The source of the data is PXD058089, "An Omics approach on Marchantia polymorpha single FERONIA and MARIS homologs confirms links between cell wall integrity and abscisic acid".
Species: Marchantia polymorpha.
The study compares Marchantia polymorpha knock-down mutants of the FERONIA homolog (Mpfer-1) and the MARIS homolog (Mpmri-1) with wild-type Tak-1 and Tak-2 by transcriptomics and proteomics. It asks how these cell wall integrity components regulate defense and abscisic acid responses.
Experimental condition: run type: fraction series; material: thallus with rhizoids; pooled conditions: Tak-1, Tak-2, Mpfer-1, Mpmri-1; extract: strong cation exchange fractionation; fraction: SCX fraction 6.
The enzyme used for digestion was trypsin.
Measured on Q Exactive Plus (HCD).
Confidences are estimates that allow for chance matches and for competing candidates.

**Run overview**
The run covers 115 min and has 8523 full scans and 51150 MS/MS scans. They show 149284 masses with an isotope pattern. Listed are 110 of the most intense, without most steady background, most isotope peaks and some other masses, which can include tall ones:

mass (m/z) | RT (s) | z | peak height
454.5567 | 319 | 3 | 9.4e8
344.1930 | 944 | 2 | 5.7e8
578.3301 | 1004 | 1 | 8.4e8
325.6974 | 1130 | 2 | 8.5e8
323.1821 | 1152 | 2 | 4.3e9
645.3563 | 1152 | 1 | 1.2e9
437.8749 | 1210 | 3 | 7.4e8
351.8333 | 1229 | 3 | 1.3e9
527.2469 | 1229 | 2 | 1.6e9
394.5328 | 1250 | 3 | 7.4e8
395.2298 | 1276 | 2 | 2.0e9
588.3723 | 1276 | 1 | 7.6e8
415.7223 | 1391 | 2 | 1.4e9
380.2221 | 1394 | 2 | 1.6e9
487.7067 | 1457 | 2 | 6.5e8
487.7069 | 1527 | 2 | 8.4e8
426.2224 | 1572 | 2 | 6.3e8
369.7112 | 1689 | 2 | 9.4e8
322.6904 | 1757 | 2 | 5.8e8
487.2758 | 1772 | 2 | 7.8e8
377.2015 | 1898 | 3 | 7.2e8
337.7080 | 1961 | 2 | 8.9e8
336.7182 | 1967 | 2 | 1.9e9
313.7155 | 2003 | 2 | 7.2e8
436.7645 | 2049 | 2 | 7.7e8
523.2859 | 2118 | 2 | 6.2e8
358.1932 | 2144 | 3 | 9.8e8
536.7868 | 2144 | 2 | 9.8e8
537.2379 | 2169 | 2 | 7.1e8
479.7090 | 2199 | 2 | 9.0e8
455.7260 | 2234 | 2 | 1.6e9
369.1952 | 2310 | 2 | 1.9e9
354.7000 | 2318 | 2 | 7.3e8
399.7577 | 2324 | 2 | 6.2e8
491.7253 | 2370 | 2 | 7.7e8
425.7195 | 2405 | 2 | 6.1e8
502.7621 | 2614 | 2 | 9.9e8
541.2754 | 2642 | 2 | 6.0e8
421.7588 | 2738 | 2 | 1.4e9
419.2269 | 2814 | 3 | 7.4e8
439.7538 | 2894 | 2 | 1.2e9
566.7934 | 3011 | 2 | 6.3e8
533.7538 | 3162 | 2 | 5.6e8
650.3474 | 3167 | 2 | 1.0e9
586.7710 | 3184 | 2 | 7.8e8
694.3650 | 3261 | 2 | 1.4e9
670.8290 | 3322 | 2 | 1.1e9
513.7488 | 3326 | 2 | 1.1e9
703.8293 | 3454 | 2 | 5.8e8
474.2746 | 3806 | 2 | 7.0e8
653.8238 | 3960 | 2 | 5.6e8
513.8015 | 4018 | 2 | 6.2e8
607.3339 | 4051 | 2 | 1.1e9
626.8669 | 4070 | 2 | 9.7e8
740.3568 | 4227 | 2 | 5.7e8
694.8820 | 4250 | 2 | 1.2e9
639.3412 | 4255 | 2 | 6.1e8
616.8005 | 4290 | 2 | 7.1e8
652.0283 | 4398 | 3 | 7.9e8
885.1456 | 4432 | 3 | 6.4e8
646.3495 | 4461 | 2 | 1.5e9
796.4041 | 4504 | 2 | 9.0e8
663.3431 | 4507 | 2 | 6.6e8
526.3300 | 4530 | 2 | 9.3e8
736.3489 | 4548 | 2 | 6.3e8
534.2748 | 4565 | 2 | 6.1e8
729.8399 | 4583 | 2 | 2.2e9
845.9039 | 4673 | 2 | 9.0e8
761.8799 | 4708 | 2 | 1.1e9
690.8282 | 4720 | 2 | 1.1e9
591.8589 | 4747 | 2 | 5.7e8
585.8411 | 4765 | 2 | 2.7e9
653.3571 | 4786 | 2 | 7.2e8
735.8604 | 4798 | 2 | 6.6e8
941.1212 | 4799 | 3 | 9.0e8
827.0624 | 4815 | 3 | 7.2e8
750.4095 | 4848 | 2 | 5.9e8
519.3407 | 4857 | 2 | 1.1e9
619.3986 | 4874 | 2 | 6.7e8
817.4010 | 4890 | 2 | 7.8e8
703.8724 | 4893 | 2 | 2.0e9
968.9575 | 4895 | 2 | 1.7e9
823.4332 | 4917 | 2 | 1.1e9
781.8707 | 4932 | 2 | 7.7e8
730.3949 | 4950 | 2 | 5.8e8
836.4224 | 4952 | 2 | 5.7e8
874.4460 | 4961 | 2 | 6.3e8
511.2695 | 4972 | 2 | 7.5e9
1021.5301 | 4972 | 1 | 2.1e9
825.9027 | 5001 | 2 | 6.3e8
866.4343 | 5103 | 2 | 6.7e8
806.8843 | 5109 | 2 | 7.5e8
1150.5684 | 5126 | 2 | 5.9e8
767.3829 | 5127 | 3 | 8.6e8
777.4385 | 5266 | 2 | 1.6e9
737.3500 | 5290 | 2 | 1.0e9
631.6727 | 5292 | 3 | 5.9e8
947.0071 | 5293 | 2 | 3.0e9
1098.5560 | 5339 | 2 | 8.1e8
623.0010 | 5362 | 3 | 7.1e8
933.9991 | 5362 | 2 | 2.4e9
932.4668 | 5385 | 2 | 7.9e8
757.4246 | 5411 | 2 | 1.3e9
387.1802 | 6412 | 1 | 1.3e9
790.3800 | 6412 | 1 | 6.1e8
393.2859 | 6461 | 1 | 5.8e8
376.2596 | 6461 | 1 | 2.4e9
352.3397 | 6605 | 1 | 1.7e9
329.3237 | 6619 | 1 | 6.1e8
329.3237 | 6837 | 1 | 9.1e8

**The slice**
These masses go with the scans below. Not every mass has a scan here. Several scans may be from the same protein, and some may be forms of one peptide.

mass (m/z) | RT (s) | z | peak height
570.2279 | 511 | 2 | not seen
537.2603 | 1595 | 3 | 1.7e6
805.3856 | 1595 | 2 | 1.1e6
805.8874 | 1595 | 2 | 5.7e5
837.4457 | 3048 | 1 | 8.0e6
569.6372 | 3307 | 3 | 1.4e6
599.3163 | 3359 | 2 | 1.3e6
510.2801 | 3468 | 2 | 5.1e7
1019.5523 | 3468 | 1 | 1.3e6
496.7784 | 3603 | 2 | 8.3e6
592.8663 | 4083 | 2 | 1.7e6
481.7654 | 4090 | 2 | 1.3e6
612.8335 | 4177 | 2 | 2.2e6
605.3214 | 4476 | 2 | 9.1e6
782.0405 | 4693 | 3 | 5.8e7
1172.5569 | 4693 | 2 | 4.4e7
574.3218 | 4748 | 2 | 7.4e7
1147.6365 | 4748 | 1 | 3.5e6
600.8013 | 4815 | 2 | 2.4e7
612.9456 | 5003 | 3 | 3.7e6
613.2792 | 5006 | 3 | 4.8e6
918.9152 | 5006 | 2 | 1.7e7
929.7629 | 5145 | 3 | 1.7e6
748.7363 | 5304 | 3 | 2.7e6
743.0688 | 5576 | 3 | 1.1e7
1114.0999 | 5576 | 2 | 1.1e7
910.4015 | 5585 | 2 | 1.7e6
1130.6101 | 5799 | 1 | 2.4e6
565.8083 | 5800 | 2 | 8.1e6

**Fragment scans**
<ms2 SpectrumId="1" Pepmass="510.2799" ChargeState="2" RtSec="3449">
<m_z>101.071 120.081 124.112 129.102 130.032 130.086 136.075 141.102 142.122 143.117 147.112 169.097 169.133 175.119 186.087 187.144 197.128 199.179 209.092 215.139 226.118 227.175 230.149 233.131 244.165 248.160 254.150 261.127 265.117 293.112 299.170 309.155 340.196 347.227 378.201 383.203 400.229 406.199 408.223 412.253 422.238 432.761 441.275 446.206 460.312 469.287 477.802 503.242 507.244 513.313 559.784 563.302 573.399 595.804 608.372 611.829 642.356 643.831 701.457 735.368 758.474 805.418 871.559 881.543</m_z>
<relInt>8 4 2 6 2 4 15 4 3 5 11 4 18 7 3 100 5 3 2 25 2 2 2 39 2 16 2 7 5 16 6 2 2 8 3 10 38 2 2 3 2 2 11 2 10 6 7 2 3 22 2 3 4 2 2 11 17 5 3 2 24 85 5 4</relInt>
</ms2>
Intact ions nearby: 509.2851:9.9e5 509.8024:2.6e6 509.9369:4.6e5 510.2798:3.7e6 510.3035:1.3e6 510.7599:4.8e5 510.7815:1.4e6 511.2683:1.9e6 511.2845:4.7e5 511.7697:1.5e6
Ion assignments: a2 (187.14) | y7 (805.42) | y4 (400.23) | b2 (215.14) | y5 (513.31) | y6 (642.36) | internal YE (293.11) | imm. Y (136.08) | y4-NH3 (383.20) | y1 (175.12) | internal YE-CO (265.12) | b2-H2O (197.13) | b3 (378.20) | b4 (507.24) | internal PGA (226.12) | internal IYE (406.20)
Proposed peptide: TIYEIPGAR (0.99)
Likely co-fragmented peptide: M(+15.99)LGQILVTK, 2+, precursor 509.80. Ions: y1 (147.11) | y2 (248.16) | b2 (261.13) | y3 (347.23) | b4 (446.21) | y4 (460.31) | y5 (573.40) | y6 (701.46) | y7 (758.47) | y8 (871.56)

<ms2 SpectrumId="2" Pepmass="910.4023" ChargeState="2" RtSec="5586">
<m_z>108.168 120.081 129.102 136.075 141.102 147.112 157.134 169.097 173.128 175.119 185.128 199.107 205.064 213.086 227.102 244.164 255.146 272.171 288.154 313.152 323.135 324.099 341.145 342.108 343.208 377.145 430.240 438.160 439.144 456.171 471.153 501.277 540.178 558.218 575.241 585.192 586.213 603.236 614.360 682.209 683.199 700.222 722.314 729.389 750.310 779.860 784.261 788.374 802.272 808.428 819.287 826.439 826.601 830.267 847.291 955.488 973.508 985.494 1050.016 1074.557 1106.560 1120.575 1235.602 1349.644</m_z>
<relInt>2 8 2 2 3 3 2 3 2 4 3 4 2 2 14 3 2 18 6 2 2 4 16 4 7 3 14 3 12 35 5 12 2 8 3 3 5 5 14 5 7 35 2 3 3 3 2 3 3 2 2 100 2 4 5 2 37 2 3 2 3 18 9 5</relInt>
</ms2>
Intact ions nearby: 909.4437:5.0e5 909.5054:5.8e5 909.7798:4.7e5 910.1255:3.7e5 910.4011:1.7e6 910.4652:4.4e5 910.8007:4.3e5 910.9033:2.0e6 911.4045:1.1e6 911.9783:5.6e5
Ion assignments: y8 (826.44) | y9 (973.51) | internal PEND (456.17) | b6 (700.22) | y2 (272.17) | y10 (1120.58) | internal PEN (341.15) | y4 (430.24) | y6 (614.36) | internal PE (227.10) | y5 (501.28) | y11 (1235.60) | imm. F (120.08) | y3 (343.21) | b6-NH3 (683.20) | b7 (847.29) | internal PENDF (603.24) | y12 (1349.64) | b6-H2O (682.21) | b4 (471.15) | y1 (175.12) | b3 (342.11) | b3-H2O (324.10) | b7-NH3 (830.27) | internal TP (199.11) | internal AP (169.10) | b5 (585.19) | internal PENDFF (750.31) | y7 (729.39) | y14^2 (788.37) | internal LA (185.13) | y14-NH3^2 (779.86) | internal NDF (377.15) | internal AP-CO (141.10) | y8-H2O (808.43) | y2-NH3 (255.15) | internal LA-CO (157.13) | internal PEN-H2O (323.14) | internal PD (213.09) | y9-H2O (955.49)
Proposed peptide: C(+39.99)TPENDFFPDLASAPR (0.70)

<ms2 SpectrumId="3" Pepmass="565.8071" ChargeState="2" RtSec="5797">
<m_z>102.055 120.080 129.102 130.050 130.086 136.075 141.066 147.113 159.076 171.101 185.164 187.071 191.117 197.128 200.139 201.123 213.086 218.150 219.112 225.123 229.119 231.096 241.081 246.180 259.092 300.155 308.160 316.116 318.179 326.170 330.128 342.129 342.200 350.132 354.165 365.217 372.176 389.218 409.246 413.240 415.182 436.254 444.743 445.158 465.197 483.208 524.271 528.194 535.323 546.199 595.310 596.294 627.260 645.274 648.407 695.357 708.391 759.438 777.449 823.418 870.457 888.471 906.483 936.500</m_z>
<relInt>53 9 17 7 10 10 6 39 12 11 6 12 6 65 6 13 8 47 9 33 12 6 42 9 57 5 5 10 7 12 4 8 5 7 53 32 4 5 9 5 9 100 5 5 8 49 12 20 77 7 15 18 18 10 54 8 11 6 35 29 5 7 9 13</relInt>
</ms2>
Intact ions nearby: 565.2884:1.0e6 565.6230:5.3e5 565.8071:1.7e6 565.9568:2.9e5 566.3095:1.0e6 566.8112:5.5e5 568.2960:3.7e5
Ion assignments: y4 (436.25) | y5 (535.32) | a2 (197.13) | internal EE (259.09) | y6 (648.41) | b3 (354.17) | imm. E (102.06) | b4 (483.21) | y2 (218.15) | internal EE-H2O (241.08) | y1 (147.11) | y7 (777.45) | b2 (225.12) | y3 (365.22) | b5 (596.29) | y1-H2O (129.10) | y2-NH3 (201.12) | a3 (326.17) | y1-NH3 (130.09) | y8 (906.48) | internal AF (219.11) | imm. F (120.08) | b6 (695.36) | b4-H2O (465.20) | internal VAF (318.18) | internal EE-CO (231.10) | y2-H2O (200.14) | y7-H2O (759.44) | internal AF-CO (191.12) | y8-H2O^2 (444.74) | internal ELV (342.20) | internal VAFA (389.22) | internal ELVA (413.24) | internal LEE (372.18)
Proposed peptide: (-17.03)-QLEELVAFAK (0.99)

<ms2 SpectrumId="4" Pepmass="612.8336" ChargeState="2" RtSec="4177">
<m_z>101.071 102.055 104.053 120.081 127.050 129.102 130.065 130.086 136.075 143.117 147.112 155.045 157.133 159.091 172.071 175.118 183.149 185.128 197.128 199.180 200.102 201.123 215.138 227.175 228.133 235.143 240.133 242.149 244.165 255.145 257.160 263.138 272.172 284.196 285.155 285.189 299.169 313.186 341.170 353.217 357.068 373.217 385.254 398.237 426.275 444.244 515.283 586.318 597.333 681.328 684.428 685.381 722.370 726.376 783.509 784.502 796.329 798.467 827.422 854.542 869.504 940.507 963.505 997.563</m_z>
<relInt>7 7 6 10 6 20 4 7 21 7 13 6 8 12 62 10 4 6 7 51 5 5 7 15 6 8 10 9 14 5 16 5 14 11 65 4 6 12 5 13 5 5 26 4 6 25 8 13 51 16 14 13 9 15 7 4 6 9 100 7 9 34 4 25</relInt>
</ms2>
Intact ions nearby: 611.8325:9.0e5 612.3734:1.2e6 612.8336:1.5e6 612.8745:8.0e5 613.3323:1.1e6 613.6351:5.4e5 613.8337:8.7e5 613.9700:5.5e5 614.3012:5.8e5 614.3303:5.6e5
Ion assignments: y7 (827.42) | b3 (285.16) | b2 (172.07) | internal LI-CO (199.18) | y5 (597.33) | y8 (940.51) | y3 (385.25) | a3 (257.16) | y6 (726.38) | internal LI (227.18) | y2 (272.17) | y1 (175.12) | internal IT-H2O (197.13) | internal IT (215.14) | imm. E (102.06) | y5^2 (299.17) | internal NL (228.13) | b2-NH3 (155.05) | y2-NH3 (255.15) | b4 (398.24)
Proposed peptide: GNLITEPDIPR (0.99)

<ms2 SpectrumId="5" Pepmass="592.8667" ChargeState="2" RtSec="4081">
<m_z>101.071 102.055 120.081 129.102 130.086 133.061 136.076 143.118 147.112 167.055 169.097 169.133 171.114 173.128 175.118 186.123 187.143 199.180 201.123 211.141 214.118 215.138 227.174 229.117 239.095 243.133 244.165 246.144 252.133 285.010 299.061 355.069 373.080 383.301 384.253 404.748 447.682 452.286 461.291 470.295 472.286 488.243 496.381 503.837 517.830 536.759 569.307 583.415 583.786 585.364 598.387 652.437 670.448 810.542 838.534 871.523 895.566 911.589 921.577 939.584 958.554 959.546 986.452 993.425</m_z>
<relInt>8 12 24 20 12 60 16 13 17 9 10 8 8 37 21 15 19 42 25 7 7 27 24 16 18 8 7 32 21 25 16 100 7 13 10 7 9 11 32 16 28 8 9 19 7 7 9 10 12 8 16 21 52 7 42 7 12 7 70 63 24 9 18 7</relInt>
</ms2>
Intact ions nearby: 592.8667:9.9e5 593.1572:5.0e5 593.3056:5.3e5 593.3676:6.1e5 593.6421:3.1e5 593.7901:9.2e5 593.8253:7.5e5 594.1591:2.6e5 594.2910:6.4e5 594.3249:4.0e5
Ion assignments: nothing assigned
Proposed peptide: not identified

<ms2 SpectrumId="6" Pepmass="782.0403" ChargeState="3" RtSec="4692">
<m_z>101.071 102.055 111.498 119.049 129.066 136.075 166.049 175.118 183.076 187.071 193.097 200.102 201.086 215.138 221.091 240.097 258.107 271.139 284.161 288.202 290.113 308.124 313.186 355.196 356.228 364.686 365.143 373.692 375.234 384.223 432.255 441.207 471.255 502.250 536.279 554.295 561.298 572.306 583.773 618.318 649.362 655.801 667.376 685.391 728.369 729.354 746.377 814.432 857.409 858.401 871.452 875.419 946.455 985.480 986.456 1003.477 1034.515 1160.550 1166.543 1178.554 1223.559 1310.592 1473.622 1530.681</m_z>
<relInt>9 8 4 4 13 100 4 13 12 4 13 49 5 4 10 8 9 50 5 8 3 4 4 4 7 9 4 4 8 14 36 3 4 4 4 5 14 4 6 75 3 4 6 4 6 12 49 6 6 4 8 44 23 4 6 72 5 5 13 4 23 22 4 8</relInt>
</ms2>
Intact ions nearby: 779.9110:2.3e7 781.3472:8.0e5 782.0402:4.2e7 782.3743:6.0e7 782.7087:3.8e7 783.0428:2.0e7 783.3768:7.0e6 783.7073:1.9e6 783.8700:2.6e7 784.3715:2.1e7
Ion assignments: imm. Y (136.08) | y6 (618.32) | y10 (1003.48) | b3 (271.14) | b2 (200.10) | y7 (746.38) | y8 (875.42) | y4 (432.26) | y9 (946.46) | y12 (1223.56) | y13 (1310.59) | b4 (384.22) | y5 (561.30) | y11 (1166.54) | internal GY-CO (193.10) | internal GA (129.07) | y1 (175.12) | b2-NH3 (183.08) | y7-NH3 (729.35) | internal GY (221.09) | internal EQ (258.11) | imm. Q (101.07) | y7-H2O^2 (364.69) | internal EQ-H2O (240.10) | y2 (288.20) | y15 (1530.68) | b9 (871.45) | imm. E (102.06) | y3 (375.23) | a4 (356.23) | y11^2 (583.77) | y8-H2O (857.41) | y10-NH3 (986.46) | y7-H2O (728.37) | b7-H2O (667.38) | b8 (814.43) | internal AE (201.09) | b12-H2O (1160.55) | b10 (1034.52) | b6-H2O (554.30) | b6 (572.31) | internal GYSG (365.14) | y7^2 (373.69) | internal GYS (308.12) | b5 (471.26) | b7 (685.39) | y13^2 (655.80) | internal EG (187.07) | internal QAL (313.19) | internal TL (215.14) | internal GYS-H2O (290.11)
Proposed peptide: AQALSTLEGYSGYGAEQGEGSLR (0.99)

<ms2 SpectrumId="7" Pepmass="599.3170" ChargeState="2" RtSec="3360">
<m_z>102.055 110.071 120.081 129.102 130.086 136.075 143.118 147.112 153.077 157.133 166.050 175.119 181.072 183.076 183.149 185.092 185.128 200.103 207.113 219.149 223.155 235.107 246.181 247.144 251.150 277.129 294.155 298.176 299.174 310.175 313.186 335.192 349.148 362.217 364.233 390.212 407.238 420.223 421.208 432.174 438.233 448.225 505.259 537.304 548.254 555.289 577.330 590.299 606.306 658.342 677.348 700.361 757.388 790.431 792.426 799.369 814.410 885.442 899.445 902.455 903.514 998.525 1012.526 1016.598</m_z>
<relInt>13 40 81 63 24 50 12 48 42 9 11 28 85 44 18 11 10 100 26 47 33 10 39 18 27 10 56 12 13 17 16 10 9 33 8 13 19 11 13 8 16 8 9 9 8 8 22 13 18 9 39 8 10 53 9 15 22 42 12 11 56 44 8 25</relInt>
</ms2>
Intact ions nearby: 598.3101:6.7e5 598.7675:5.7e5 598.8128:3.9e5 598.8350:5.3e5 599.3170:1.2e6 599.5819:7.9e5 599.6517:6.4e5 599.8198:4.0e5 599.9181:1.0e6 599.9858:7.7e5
Ion assignments: b2 (200.10) | y1-H2O (129.10) | imm. Y (136.08) | y1 (147.11) | b2-NH3 (183.08) | y8 (998.53) | y7 (885.44) | y1-NH3 (130.09) | y6 (814.41) | y2 (310.18) | b3 (313.19) | y3 (438.23) | y3-NH3 (421.21) | y3-H2O (420.22) | internal ANY (349.15) | y4 (537.30) | y9-NH3^2 (555.29) | y5 (700.36)
Proposed peptide: AQLANYVQYK (0.99)

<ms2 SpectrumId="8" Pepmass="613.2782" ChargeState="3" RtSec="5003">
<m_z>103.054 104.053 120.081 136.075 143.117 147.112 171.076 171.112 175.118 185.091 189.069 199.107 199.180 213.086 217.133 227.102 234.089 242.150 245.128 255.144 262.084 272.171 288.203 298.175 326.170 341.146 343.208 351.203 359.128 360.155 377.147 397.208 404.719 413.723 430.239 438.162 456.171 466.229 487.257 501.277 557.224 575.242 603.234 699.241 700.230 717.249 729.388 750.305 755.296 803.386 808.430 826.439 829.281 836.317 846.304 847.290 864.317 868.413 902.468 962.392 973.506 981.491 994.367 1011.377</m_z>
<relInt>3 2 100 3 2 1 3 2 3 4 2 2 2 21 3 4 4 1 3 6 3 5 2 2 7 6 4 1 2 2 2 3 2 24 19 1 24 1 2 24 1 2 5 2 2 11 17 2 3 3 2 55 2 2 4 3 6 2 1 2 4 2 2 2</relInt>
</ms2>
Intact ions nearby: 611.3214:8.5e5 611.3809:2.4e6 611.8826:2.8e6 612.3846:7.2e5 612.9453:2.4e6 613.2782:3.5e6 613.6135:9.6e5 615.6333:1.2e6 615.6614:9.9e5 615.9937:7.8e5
Ion assignments: imm. F (120.08) | y8 (826.44) | y8^2 (413.72) | internal PEND (456.17) | y5 (501.28) | internal PD (213.09) | y4 (430.24) | y7 (729.39) | b6 (717.25) | internal PDL (326.17) | y2-NH3 (255.14) | b7 (864.32) | internal PEN (341.15) | y2 (272.17) | y3 (343.21) | y9 (973.51) | internal PE (227.10) | internal PD-CO (185.09) | a2 (234.09) | b7-H2O (846.30) | internal FP (245.13) | b7-NH3 (847.29) | b2 (262.08) | y1 (175.12) | internal FP-CO (217.13) | internal PDLA (397.21) | internal FPD (360.16) | y8-H2O (808.43) | internal TP (199.11) | b6-H2O (699.24) | internal TP-CO (171.11) | y9^2 (487.26) | a7 (836.32) | y8-H2O^2 (404.72) | b8 (1011.38) | internal PENDFF (750.31) | internal NDF (377.15) | b8-NH3 (994.37)
Proposed peptide: C(+57.02)TPENDFFPDLASAPR via the M+1 peak (0.99)

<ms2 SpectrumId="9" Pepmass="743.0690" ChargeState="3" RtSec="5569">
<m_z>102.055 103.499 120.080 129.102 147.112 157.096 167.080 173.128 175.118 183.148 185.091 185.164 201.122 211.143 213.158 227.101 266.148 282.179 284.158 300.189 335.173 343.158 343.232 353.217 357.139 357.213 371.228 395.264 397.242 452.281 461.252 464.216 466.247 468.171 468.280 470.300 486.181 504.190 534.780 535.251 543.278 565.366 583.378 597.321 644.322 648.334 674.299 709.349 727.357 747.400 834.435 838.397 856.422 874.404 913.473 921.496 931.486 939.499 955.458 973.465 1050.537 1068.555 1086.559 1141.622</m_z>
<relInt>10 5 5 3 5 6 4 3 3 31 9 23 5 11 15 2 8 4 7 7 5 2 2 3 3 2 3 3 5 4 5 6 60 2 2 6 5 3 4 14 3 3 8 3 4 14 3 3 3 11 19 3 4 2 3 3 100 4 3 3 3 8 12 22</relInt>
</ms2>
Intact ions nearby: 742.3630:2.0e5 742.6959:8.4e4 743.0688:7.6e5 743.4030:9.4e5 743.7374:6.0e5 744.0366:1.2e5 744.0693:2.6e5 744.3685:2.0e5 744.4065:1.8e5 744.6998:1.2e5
Ion assignments: y9 (931.49) | y9^2 (466.25) | internal PI-CO (183.15) | a2 (185.16) | y11 (1141.62) | y8 (834.44) | b2 (213.16) | y5 (535.25) | y6 (648.33) | b11 (1086.56) | internal PI (211.14) | y7 (747.40) | imm. E (102.06) | internal PS (185.09) | b11-H2O (1068.56) | internal PSV-H2O (266.15) | b6 (583.38) | b3 (300.19) | internal PSV (284.16) | y4 (464.22) | internal PS-CO (157.10) | y1 (147.11) | internal IS (201.12) | y3 (335.17) | internal IPSV (397.24) | internal PS-H2O (167.08) | b5-H2O (452.28) | b3-H2O (282.18) | internal ISLG (371.23) | y1-H2O (129.10) | internal PSVIAE (597.32) | b6-H2O (565.37) | y9-H2O (913.47) | internal IS-CO (173.13) | b4-H2O (395.26) | internal PSVIA (468.28) | internal GIGD (343.16) | internal EP (227.10)
Proposed peptide: VISLGIGDTTEPIPSVIAEGMK (0.99)

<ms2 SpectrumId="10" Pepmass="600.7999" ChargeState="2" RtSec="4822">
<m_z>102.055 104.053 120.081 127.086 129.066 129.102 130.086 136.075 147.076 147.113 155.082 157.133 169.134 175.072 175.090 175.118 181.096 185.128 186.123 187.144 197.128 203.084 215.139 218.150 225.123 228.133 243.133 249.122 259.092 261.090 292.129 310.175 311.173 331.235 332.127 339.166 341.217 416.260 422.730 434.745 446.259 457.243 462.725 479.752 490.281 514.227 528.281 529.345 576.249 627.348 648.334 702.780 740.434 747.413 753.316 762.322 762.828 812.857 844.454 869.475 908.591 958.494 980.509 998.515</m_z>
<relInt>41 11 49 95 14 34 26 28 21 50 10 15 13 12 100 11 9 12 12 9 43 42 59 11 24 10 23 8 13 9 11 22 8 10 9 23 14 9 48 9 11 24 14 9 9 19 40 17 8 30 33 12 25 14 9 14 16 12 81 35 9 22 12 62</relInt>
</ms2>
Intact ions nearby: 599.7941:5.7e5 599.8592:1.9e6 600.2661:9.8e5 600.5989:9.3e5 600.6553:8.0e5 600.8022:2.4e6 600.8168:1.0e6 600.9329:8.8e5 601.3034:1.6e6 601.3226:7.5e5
Ion assignments: a2 (175.09) | y8 (998.52) | y1 (147.11) | imm. F (120.08) | b2 (203.08) | imm. E (102.06) | y4 (528.28) | y7 (869.48) | y1-H2O (129.10) | y5 (627.35) | imm. Y (136.08) | y1-NH3 (130.09) | y6 (740.43) | y3 (457.24) | y2 (310.18) | y8-H2O (980.51) | imm. M (104.05) | b3 (332.13)
Proposed peptide: AMEELVAFYK (0.99)

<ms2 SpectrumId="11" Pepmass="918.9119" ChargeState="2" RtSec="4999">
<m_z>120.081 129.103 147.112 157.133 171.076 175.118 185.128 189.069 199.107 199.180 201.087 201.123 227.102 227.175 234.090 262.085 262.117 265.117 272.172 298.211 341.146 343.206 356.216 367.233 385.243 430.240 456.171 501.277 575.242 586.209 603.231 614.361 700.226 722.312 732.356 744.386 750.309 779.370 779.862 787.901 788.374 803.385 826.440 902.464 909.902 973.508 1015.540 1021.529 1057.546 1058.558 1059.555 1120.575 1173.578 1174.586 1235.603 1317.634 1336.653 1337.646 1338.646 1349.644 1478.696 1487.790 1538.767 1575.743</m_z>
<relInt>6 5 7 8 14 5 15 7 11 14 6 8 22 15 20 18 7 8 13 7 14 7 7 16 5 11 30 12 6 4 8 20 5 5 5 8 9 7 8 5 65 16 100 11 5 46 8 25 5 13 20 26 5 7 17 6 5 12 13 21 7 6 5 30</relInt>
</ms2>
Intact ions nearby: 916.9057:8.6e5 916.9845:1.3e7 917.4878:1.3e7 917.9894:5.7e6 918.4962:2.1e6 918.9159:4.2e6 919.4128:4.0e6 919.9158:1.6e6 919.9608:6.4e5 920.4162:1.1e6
Ion assignments: y8 (826.44) | y14^2 (788.37) | y9 (973.51) | internal PEND (456.17) | y14 (1575.74) | y10 (1120.58) | internal PE (227.10) | y12 (1349.64) | a2 (234.09) | y6 (614.36) | b2 (262.09) | y11 (1235.60) | internal LA (185.13) | internal PEN (341.15) | y2 (272.17) | y5 (501.28) | y4 (430.24) | internal TP (199.11) | internal PENDFF (750.31) | y14-NH3^2 (779.86) | internal LA-CO (157.13) | y3 (343.21) | y13 (1478.70) | y14-H2O^2 (779.37) | imm. F (120.08) | b6-NH3 (700.23) | y1 (175.12) | prec-H2O^2 (909.90)
Proposed peptide: C(+57.02)TPENDFFPDLASAPR (0.99)

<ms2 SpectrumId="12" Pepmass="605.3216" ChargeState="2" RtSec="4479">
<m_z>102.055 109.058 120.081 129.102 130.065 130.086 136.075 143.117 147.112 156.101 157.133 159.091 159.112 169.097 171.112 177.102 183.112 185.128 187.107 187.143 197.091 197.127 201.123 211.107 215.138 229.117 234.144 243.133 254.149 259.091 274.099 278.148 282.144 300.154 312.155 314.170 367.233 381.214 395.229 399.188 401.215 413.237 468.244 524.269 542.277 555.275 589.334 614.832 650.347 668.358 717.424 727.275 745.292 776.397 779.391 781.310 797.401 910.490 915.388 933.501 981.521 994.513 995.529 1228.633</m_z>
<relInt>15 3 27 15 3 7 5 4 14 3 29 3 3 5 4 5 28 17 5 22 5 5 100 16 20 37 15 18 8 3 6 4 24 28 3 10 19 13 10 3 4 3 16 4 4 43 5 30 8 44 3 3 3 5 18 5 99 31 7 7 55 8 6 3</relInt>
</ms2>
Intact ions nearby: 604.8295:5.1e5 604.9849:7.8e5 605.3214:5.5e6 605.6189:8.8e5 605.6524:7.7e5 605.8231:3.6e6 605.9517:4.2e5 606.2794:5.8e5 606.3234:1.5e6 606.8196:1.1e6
Ion assignments: a2 (201.12) | y7 (797.40) | y9 (981.52) | y6 (668.36) | y5 (555.28) | b2 (229.12) | y8 (910.49) | internal AI-CO (157.13) | b3 (300.15) | imm. F (120.08) | b3-H2O (282.14) | internal IE-CO (215.14) | internal IE (243.13) | y7-H2O (779.39) | internal AI (185.13) | b2-H2O (211.11) | y4 (468.24) | y2 (234.14) | a1 (102.06) | y1-H2O (129.10) | y1 (147.11) | y3 (381.21) | b4-H2O (395.23) | internal AIE (314.17) | y6-H2O (650.35) | y1-NH3 (130.09) | internal VA (171.11) | b5-H2O (524.27) | internal VA-CO (143.12) | b5 (542.28) | b4 (413.24)
Proposed peptide: EVAIEISSFSK (0.99)

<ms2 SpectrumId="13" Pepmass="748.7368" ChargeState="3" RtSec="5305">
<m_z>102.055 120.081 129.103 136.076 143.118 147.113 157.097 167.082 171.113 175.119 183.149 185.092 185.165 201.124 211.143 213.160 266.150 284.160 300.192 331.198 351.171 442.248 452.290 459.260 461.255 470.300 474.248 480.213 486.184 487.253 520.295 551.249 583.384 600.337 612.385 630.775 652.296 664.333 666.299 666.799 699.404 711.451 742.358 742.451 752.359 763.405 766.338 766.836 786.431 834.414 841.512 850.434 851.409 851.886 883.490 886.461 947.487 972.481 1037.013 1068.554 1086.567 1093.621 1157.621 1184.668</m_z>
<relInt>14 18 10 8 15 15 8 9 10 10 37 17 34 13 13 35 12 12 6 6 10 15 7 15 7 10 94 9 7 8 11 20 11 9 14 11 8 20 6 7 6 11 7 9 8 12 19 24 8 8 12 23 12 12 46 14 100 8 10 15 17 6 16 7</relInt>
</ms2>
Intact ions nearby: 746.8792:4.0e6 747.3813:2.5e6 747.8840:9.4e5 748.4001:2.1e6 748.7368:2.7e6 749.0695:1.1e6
Ion assignments: y9 (947.49) | y9^2 (474.25) | y9-CH4SO (883.49) | internal PI-CO (183.15) | b2 (213.16) | a2 (185.17) | y8 (850.43) | y6 (664.33) | y5 (551.25) | internal PS (185.09) | b11 (1086.57) | y11 (1157.62) | y9-CH4SO^2 (442.25) | internal LG-CO (143.12) | b11-H2O (1068.55) | y1 (147.11) | imm. E (102.06) | internal PI (211.14) | internal IS (201.12) | y7 (763.41) | internal PSV-H2O (266.15) | internal PSV (284.16) | b6 (583.38) | y3 (351.17) | internal LG (171.11) | y1-H2O (129.10) | b5 (470.30) | y6-CH4SO (600.34) | y4 (480.21) | internal PS-H2O (167.08) | internal PS-CO (157.10) | y5-CH4SO (487.25) | y8-CH4SO (786.43) | b5-H2O (452.29) | y11-CH4SO (1093.62) | b3 (300.19) | y7-CH4SO (699.40)
Proposed peptide: VISLGIGDTTEPIPSVIAEGM(+15.99)K via the M+1 peak (0.99)

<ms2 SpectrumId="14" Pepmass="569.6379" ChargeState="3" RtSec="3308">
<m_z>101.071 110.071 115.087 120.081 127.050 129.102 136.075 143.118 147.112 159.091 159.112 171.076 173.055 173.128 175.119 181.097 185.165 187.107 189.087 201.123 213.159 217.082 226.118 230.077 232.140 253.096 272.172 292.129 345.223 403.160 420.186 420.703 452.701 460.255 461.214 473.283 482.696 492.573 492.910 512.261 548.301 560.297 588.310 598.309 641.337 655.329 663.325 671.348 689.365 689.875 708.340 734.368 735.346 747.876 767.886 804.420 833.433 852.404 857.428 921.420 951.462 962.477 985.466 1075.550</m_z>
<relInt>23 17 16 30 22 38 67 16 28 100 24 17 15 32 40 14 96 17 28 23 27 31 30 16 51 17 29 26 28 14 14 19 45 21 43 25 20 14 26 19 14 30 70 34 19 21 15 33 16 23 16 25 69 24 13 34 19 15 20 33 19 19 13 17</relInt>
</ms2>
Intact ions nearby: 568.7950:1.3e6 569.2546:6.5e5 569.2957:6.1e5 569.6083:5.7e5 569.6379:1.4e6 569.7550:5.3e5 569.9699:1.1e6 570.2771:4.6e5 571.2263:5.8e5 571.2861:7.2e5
Ion assignments: a2 (185.17) | imm. Y (136.08) | y1-H2O (129.10) | y14^2 (804.42) | y1 (147.11) | b2 (213.16) | y7 (734.37) | y13^2 (747.88) | imm. Q (101.07) | b7-NH3 (857.43) | y8 (833.43) | y9 (962.48) | y10 (1075.55) | y6 (663.33) | internal YQQ (420.19) | y5 (548.30)
Proposed peptide: VIYQQLEVADGESKK (0.99)

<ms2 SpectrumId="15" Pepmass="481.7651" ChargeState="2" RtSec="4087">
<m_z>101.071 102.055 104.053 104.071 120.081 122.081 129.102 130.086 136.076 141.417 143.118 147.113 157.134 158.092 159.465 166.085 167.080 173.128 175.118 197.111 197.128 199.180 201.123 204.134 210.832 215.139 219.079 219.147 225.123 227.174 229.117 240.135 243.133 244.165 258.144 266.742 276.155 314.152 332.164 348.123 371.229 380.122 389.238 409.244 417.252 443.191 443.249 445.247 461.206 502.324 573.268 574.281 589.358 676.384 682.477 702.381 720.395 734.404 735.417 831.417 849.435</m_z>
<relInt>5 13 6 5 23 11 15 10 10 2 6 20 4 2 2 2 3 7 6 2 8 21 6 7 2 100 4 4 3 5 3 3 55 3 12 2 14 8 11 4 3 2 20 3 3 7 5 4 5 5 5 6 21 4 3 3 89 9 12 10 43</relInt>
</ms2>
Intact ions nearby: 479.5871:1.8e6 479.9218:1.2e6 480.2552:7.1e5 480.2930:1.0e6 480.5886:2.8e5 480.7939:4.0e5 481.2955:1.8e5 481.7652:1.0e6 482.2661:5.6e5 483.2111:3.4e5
Ion assignments: a2 (215.14) | y6 (720.40) | b2 (243.13) | y7 (849.44) | y5 (589.36) | internal IL-CO (199.18) | y3 (389.24) | y1 (147.11) | y1-H2O (129.10) | y2 (276.16) | imm. E (102.06) | y2-H2O (258.14) | internal MSI (332.16) | y7-H2O (831.42) | y1-NH3 (130.09) | internal MSI-H2O (314.15) | b4-H2O (443.19) | internal SI-CO (173.13) | internal SI (201.12) | imm. M (104.05) | b4 (461.21) | internal IL (227.17) | y4 (502.32) | internal SILE (443.25) | internal EMS (348.12) | internal MSIL (445.25) | internal MS (219.08) | y3-H2O (371.23) | b2-H2O (225.12) | y6-H2O (702.38)
Proposed peptide: LEMSILEK (0.99)

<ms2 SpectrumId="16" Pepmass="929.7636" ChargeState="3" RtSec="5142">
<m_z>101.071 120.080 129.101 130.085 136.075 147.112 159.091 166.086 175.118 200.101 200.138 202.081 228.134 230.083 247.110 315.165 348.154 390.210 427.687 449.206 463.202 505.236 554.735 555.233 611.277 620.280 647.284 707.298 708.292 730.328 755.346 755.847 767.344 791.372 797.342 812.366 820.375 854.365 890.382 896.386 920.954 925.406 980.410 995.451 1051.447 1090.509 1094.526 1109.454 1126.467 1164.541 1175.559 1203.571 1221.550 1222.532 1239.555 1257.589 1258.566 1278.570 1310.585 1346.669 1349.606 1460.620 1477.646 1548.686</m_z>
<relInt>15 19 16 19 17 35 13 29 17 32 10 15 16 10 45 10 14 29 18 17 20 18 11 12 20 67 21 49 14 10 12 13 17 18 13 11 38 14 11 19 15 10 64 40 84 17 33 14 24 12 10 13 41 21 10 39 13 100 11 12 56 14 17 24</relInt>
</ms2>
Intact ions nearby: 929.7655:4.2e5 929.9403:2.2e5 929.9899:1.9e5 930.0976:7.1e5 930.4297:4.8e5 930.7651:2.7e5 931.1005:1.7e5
Ion assignments: y12 (1278.57) | y9 (1051.45) | y8 (980.41) | y13 (1349.61) | y6 (707.30) | b2 (247.11) | y11 (1221.55) | y7 (820.38) | y1 (147.11) | internal AQ (200.10) | y3 (390.21) | y15 (1548.69) | b11 (1126.47) | b12-NH3 (1222.53) | y11^2 (611.28) | y1-NH3 (130.09) | imm. F (120.08) | y4 (505.24) | y14 (1477.65) | b4 (449.21) | y1-H2O (129.10) | internal NI (228.13) | imm. Q (101.07) | internal SN (202.08) | y14-NH3 (1460.62) | b8 (854.37) | b3 (348.15) | b11-NH3 (1109.45) | imm. W (159.09) | b7 (797.34) | y10 (1164.54) | b13 (1310.59) | b12-CH4SO (1175.56) | b12 (1239.56) | b9 (925.41) | internal NI-CO (200.14) | y14-H2O^2 (730.33) | internal SNI (315.17)
Proposed peptide: VM(+15.99)TTSFNGASNIAQAGGLAC(+57.02)LSDDGWK (0.99)

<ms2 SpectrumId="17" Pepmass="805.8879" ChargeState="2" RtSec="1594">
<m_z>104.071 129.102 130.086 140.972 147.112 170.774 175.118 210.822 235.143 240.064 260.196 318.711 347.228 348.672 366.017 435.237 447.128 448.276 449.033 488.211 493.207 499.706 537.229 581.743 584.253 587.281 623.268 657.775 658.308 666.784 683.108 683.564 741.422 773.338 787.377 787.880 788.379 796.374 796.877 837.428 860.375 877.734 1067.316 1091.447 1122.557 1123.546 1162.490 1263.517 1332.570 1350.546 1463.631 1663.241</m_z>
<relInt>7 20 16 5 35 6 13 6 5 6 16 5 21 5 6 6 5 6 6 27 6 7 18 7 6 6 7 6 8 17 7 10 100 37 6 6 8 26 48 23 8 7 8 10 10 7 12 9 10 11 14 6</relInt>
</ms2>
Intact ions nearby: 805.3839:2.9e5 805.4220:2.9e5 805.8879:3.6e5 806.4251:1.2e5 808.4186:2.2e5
Ion assignments: prec-NH3^2 (796.88) | b7 (773.34) | y1 (147.11) | b4 (488.21) | prec-H2O^2 (796.37) | y9 (837.43) | y3 (347.23) | y1-H2O (129.10) | b11-H2O^2 (537.23) | b14-H2O^2 (666.78) | y1-NH3 (130.09) | y2 (260.20) | b12 (1162.49) | b11 (1091.45) | y12 (1122.56) | b14-H2O (1332.57) | b6 (658.31) | b8 (860.38) | b13-H2O^2 (623.27) | b12^2 (581.74) | y4 (448.28) | b5 (587.28)
Proposed peptide: RESDVADSSSGATSLK via the M+1 peak (0.99)

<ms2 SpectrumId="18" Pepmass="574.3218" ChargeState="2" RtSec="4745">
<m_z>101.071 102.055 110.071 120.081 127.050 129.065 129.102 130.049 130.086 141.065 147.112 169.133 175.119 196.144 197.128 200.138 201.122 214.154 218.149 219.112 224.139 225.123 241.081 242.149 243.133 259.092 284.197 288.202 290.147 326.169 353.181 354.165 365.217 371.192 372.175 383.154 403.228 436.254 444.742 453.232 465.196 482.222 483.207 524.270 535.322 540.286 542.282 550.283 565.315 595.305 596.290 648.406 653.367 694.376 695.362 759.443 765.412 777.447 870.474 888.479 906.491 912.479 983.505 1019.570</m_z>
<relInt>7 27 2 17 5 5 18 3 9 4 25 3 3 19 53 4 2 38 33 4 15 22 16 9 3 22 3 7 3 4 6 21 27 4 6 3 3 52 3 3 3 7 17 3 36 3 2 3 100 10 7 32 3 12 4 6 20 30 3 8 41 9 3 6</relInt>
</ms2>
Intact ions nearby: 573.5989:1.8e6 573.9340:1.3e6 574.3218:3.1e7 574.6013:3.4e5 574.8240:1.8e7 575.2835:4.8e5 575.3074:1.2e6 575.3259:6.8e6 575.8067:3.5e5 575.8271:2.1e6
Compared with scan 3, this peptide measures about 17.03 Da heavier. The peaks in common include that scan's y1, y2, y3, y4, y5, y6, y7 and y8. Moved by the same mass: that scan's b2 to 242.15, b3 to 371.19.
Ion assignments: prec-H2O^2 (565.32) | y4 (436.25) | y8 (906.49) | a2 (214.15) | y5 (535.32) | y2 (218.15) | y6 (648.41) | y7 (777.45) | y3 (365.22) | imm. E (102.06) | y1 (147.11) | b2-NH3 (225.12) | internal EE (259.09) | b3-NH3 (354.17) | b7-H2O (765.41) | y1-H2O (129.10) | b4-NH3 (483.21) | imm. F (120.08) | internal EE-H2O (241.08) | b2-H2O (224.14) | b6-H2O (694.38) | b5-H2O (595.31) | b2 (242.15) | b8-H2O (912.48) | y1-NH3 (130.09) | y8-H2O (888.48) | b5-NH3 (596.29) | b4-H2O (482.22) | a1 (101.07) | b3-H2O (353.18) | y9 (1019.57) | y7-H2O (759.44) | internal LEE (372.18) | b3 (371.19) | internal AF (219.11) | y2-H2O (200.14) | b6-NH3 (695.36) | internal AFA (290.15) | internal LE (243.13) | internal LVA (284.20) | y8-H2O^2 (444.74) | y2-NH3 (201.12)
Proposed peptide: QLEELVAFAK (0.99)

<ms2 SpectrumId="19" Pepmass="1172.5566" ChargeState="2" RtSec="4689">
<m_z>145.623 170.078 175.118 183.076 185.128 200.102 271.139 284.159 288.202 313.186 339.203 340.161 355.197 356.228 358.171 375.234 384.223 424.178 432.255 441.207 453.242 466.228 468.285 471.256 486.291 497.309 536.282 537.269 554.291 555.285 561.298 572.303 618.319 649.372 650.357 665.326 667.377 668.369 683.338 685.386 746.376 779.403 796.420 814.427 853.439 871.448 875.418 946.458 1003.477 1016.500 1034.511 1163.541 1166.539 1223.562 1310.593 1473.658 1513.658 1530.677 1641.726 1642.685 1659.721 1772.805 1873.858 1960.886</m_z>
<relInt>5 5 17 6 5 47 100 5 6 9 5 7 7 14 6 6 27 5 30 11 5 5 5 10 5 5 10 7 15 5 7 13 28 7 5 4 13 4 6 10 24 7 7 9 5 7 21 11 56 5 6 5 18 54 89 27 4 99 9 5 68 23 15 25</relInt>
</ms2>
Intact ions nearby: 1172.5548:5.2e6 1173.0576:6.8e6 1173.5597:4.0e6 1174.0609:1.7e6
The same neutral mass as scan 6, in a different charge state and at about the same time. The peaks in common include that scan's y7, y8, y9, y10, y11, y12, y13 and y15.
Ion assignments: b3 (271.14) | y15 (1530.68) | y13 (1310.59) | y16 (1659.72) | y10 (1003.48) | y12 (1223.56) | b2 (200.10) | y4 (432.26) | y6 (618.32) | y14 (1473.66) | b4 (384.22) | y19 (1960.89) | y7 (746.38) | y17 (1772.81) | y8 (875.42) | y11 (1166.54) | y1 (175.12) | b6-H2O (554.29) | y18 (1873.86) | a4 (356.23) | b6 (572.30) | b7-H2O (667.38) | y9 (946.46) | b5 (471.26) | b7 (685.39) | b8 (814.43) | internal QAL (313.19) | y5 (561.30) | b9 (871.45) | b8-H2O (796.42) | b2-NH3 (183.08) | y2 (288.20) | b10 (1034.51) | y3 (375.23) | b5-H2O (453.24) | prec-H2O^2 (1163.54) | internal AL (185.13) | b10-H2O (1016.50) | y16-NH3 (1642.69) | b9-H2O (853.44) | y15-NH3 (1513.66)
Proposed peptide: AQALSTLEGYSGYGAEQGEGSLR (0.99)

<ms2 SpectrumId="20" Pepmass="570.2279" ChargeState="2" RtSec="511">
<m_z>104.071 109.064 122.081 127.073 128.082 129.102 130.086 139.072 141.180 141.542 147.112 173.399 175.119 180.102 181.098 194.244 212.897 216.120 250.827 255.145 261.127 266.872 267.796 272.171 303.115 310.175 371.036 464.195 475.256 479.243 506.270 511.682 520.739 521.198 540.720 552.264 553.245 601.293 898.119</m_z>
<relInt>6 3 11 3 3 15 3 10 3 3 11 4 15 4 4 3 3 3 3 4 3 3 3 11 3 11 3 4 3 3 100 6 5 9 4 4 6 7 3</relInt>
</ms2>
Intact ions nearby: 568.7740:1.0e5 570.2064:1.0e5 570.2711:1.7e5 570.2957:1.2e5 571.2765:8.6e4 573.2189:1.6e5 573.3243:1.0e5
Ion assignments: nothing assigned
Proposed peptide: unassigned

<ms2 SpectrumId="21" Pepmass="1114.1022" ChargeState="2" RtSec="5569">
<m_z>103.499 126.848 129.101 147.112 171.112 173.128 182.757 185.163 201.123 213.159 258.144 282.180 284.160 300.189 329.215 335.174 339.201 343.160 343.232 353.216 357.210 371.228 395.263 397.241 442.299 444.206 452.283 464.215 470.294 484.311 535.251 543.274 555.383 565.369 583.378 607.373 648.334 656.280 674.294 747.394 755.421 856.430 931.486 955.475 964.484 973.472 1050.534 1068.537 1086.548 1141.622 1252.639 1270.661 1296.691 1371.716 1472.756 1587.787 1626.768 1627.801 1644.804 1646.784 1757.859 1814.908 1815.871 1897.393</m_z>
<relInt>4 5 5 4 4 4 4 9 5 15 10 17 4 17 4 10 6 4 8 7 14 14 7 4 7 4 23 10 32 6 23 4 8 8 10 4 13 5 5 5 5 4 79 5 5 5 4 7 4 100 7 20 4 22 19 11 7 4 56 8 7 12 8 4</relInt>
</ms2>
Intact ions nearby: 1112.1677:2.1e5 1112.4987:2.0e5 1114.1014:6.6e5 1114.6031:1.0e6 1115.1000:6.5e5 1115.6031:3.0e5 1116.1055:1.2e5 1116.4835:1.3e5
The same neutral mass as scan 9, at another charge and at about the same time. The peaks in common include that scan's b6, y1, y3, y4, y5, y6, y9 and y11.
Ion assignments: y11 (1141.62) | y9 (931.49) | y16 (1644.80) | b5 (470.29) | y5 (535.25) | b5-H2O (452.28) | y13 (1371.72) | y12 (1270.66) | y14 (1472.76) | b3 (300.19) | b3-H2O (282.18) | b2 (213.16) | internal ISLG (371.23) | y6 (648.33) | y18 (1814.91) | y15 (1587.79) | b6 (583.38) | internal SLG (258.14) | y4 (464.22) | y3 (335.17) | a2 (185.16) | b6-H2O (565.37) | a6 (555.38) | b4-H2O (395.26) | a5 (442.30) | y1-H2O (129.10) | b8 (755.42) | internal IS (201.12) | internal IS-CO (173.13) | y1 (147.11) | b13 (1296.69) | internal PIPSVI (607.37) | internal PSV (284.16) | internal IPSV (397.24) | internal GIGD (343.16) | internal LG (171.11)
Proposed peptide: VISLGIGDTTEPIPSVIAEGMK (0.99)

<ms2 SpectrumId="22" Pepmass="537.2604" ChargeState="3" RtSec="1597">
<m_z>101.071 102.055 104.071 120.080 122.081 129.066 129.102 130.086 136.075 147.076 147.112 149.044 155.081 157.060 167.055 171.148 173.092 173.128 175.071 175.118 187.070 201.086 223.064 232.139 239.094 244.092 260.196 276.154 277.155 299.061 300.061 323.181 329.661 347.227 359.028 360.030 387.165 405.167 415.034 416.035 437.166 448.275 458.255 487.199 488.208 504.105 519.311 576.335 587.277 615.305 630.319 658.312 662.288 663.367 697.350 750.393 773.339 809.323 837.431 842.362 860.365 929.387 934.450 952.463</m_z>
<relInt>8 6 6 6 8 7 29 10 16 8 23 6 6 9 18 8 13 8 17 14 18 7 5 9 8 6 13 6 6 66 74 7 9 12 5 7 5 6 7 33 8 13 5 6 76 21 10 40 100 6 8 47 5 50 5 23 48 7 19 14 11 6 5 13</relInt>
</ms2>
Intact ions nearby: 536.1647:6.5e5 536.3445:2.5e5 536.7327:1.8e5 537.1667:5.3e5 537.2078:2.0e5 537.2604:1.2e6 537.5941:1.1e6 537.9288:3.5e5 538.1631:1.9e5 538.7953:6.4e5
Ion assignments: b5 (587.28) | b4 (488.21) | y7 (663.37) | b7 (773.34) | b6 (658.31) | y6 (576.34) | y1-H2O (129.10) | y8 (750.39) | y1 (147.11) | y9 (837.43) | internal AD (187.07) | internal SS (175.07) | b8-H2O (842.36) | y10 (952.46) | y4 (448.28) | internal AT (173.09) | y2 (260.20) | y3 (347.23) | b8 (860.37) | y5 (519.31) | y1-NH3 (130.09) | b6^2 (329.66) | internal SS-H2O (157.06) | a6 (630.32) | internal SS-CO (147.08) | internal GA-CO (101.07) | y7-H2O^2 (323.18) | internal GA (129.07) | imm. E (102.06) | b9-H2O (929.39) | internal AT-H2O (155.08) | y10-H2O (934.45)
Proposed peptide: RESDVADSSSGATSLK (0.99)

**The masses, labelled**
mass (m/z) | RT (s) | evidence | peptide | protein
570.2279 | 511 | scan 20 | no label | -
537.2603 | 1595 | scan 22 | RESDVADSSSGATSLK | Elongator complex protein 2 (A0A176VFK8)
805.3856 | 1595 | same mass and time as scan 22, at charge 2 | RESDVADSSSGATSLK | Elongator complex protein 2 (A0A176VFK8)
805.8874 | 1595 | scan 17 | RESDVADSSSGATSLK via the M+1 peak | Elongator complex protein 2 (A0A176VFK8)
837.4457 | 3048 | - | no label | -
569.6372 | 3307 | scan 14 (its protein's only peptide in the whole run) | VIYQQLEVADGESKK | Late embryogenesis abundant protein LEA-2 subgroup domain-containing protein (A0A176WP52) (rests on one peptide)
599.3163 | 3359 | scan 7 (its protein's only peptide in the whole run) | AQLANYVQYK | Beta-mannosidase (A0AAF6BNG4) (rests on one peptide)
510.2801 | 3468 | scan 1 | TIYEIPGAR | Aminotransferase class I/classII large domain-containing protein (A0A176VK80)
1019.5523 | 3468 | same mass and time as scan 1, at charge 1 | TIYEIPGAR | Aminotransferase class I/classII large domain-containing protein (A0A176VK80)
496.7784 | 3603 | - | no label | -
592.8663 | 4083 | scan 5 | no label | -
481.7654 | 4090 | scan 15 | LEMSILEK | Elongator complex protein 2 (A0A176VFK8)
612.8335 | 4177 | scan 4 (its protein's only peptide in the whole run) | GNLITEPDIPR | trans-cinnamate 4-monooxygenase (A0A176VLX3) (rests on one peptide)
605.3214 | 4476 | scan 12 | EVAIEISSFSK | Aminotransferase class I/classII large domain-containing protein (A0A176VK80)
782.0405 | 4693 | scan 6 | AQALSTLEGYSGYGAEQGEGSLR | Aminotransferase class I/classII large domain-containing protein (A0A176VK80)
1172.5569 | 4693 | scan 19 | AQALSTLEGYSGYGAEQGEGSLR | Aminotransferase class I/classII large domain-containing protein (A0A176VK80)
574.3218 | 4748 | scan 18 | QLEELVAFAK | Aminotransferase class I/classII large domain-containing protein (A0A176VK80)
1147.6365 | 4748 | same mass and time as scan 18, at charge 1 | QLEELVAFAK | Aminotransferase class I/classII large domain-containing protein (A0A176VK80)
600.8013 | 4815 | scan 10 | AMEELVAFYK | Aminotransferase class I/classII large domain-containing protein (A0A176VK80)
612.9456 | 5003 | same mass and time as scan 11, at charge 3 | C(+57.02)TPENDFFPDLASAPR | Aminotransferase class I/classII large domain-containing protein (A0A176VK80)
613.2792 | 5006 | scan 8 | C(+57.02)TPENDFFPDLASAPR via the M+1 peak | Aminotransferase class I/classII large domain-containing protein (A0A176VK80)
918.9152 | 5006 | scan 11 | C(+57.02)TPENDFFPDLASAPR | Aminotransferase class I/classII large domain-containing protein (A0A176VK80)
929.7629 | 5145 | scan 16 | VM(+15.99)TTSFNGASNIAQAGGLAC(+57.02)LSDDGWK | Aminotransferase class I/classII large domain-containing protein (A0A176VK80)
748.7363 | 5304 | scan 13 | VISLGIGDTTEPIPSVIAEGM(+15.99)K via the M+1 peak | Aminotransferase class I/classII large domain-containing protein (A0A176VK80)
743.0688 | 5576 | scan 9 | VISLGIGDTTEPIPSVIAEGMK | Aminotransferase class I/classII large domain-containing protein (A0A176VK80)
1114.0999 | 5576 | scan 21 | VISLGIGDTTEPIPSVIAEGMK | Aminotransferase class I/classII large domain-containing protein (A0A176VK80)
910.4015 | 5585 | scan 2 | C(+39.99)TPENDFFPDLASAPR (uncertain) | Aminotransferase class I/classII large domain-containing protein (A0A176VK80), if the peptide is right
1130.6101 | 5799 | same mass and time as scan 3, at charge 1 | (-17.03)-QLEELVAFAK | Aminotransferase class I/classII large domain-containing protein (A0A176VK80)
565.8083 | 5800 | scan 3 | (-17.03)-QLEELVAFAK | Aminotransferase class I/classII large domain-containing protein (A0A176VK80)

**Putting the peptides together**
- Scans 1, 3, 6, 8, 9, 10, 11, 12, 13, 16, 18, 19 and 21: 8 peptides of Aminotransferase class I/classII large domain-containing protein (AXG93_4472s1000, A0A176VK80). These scans cover residues 103-124, 127-149, 231-246, 267-276, 299-318 and 351-387 of its 474 residues. Scan 2 may belong here too.
- Scans 15, 17 and 22: 2 peptides of Elongator complex protein 2 (AXG93_1847s1490, A0A176VFK8). These scans cover residues 273-288 and 829-836 of its 904 residues.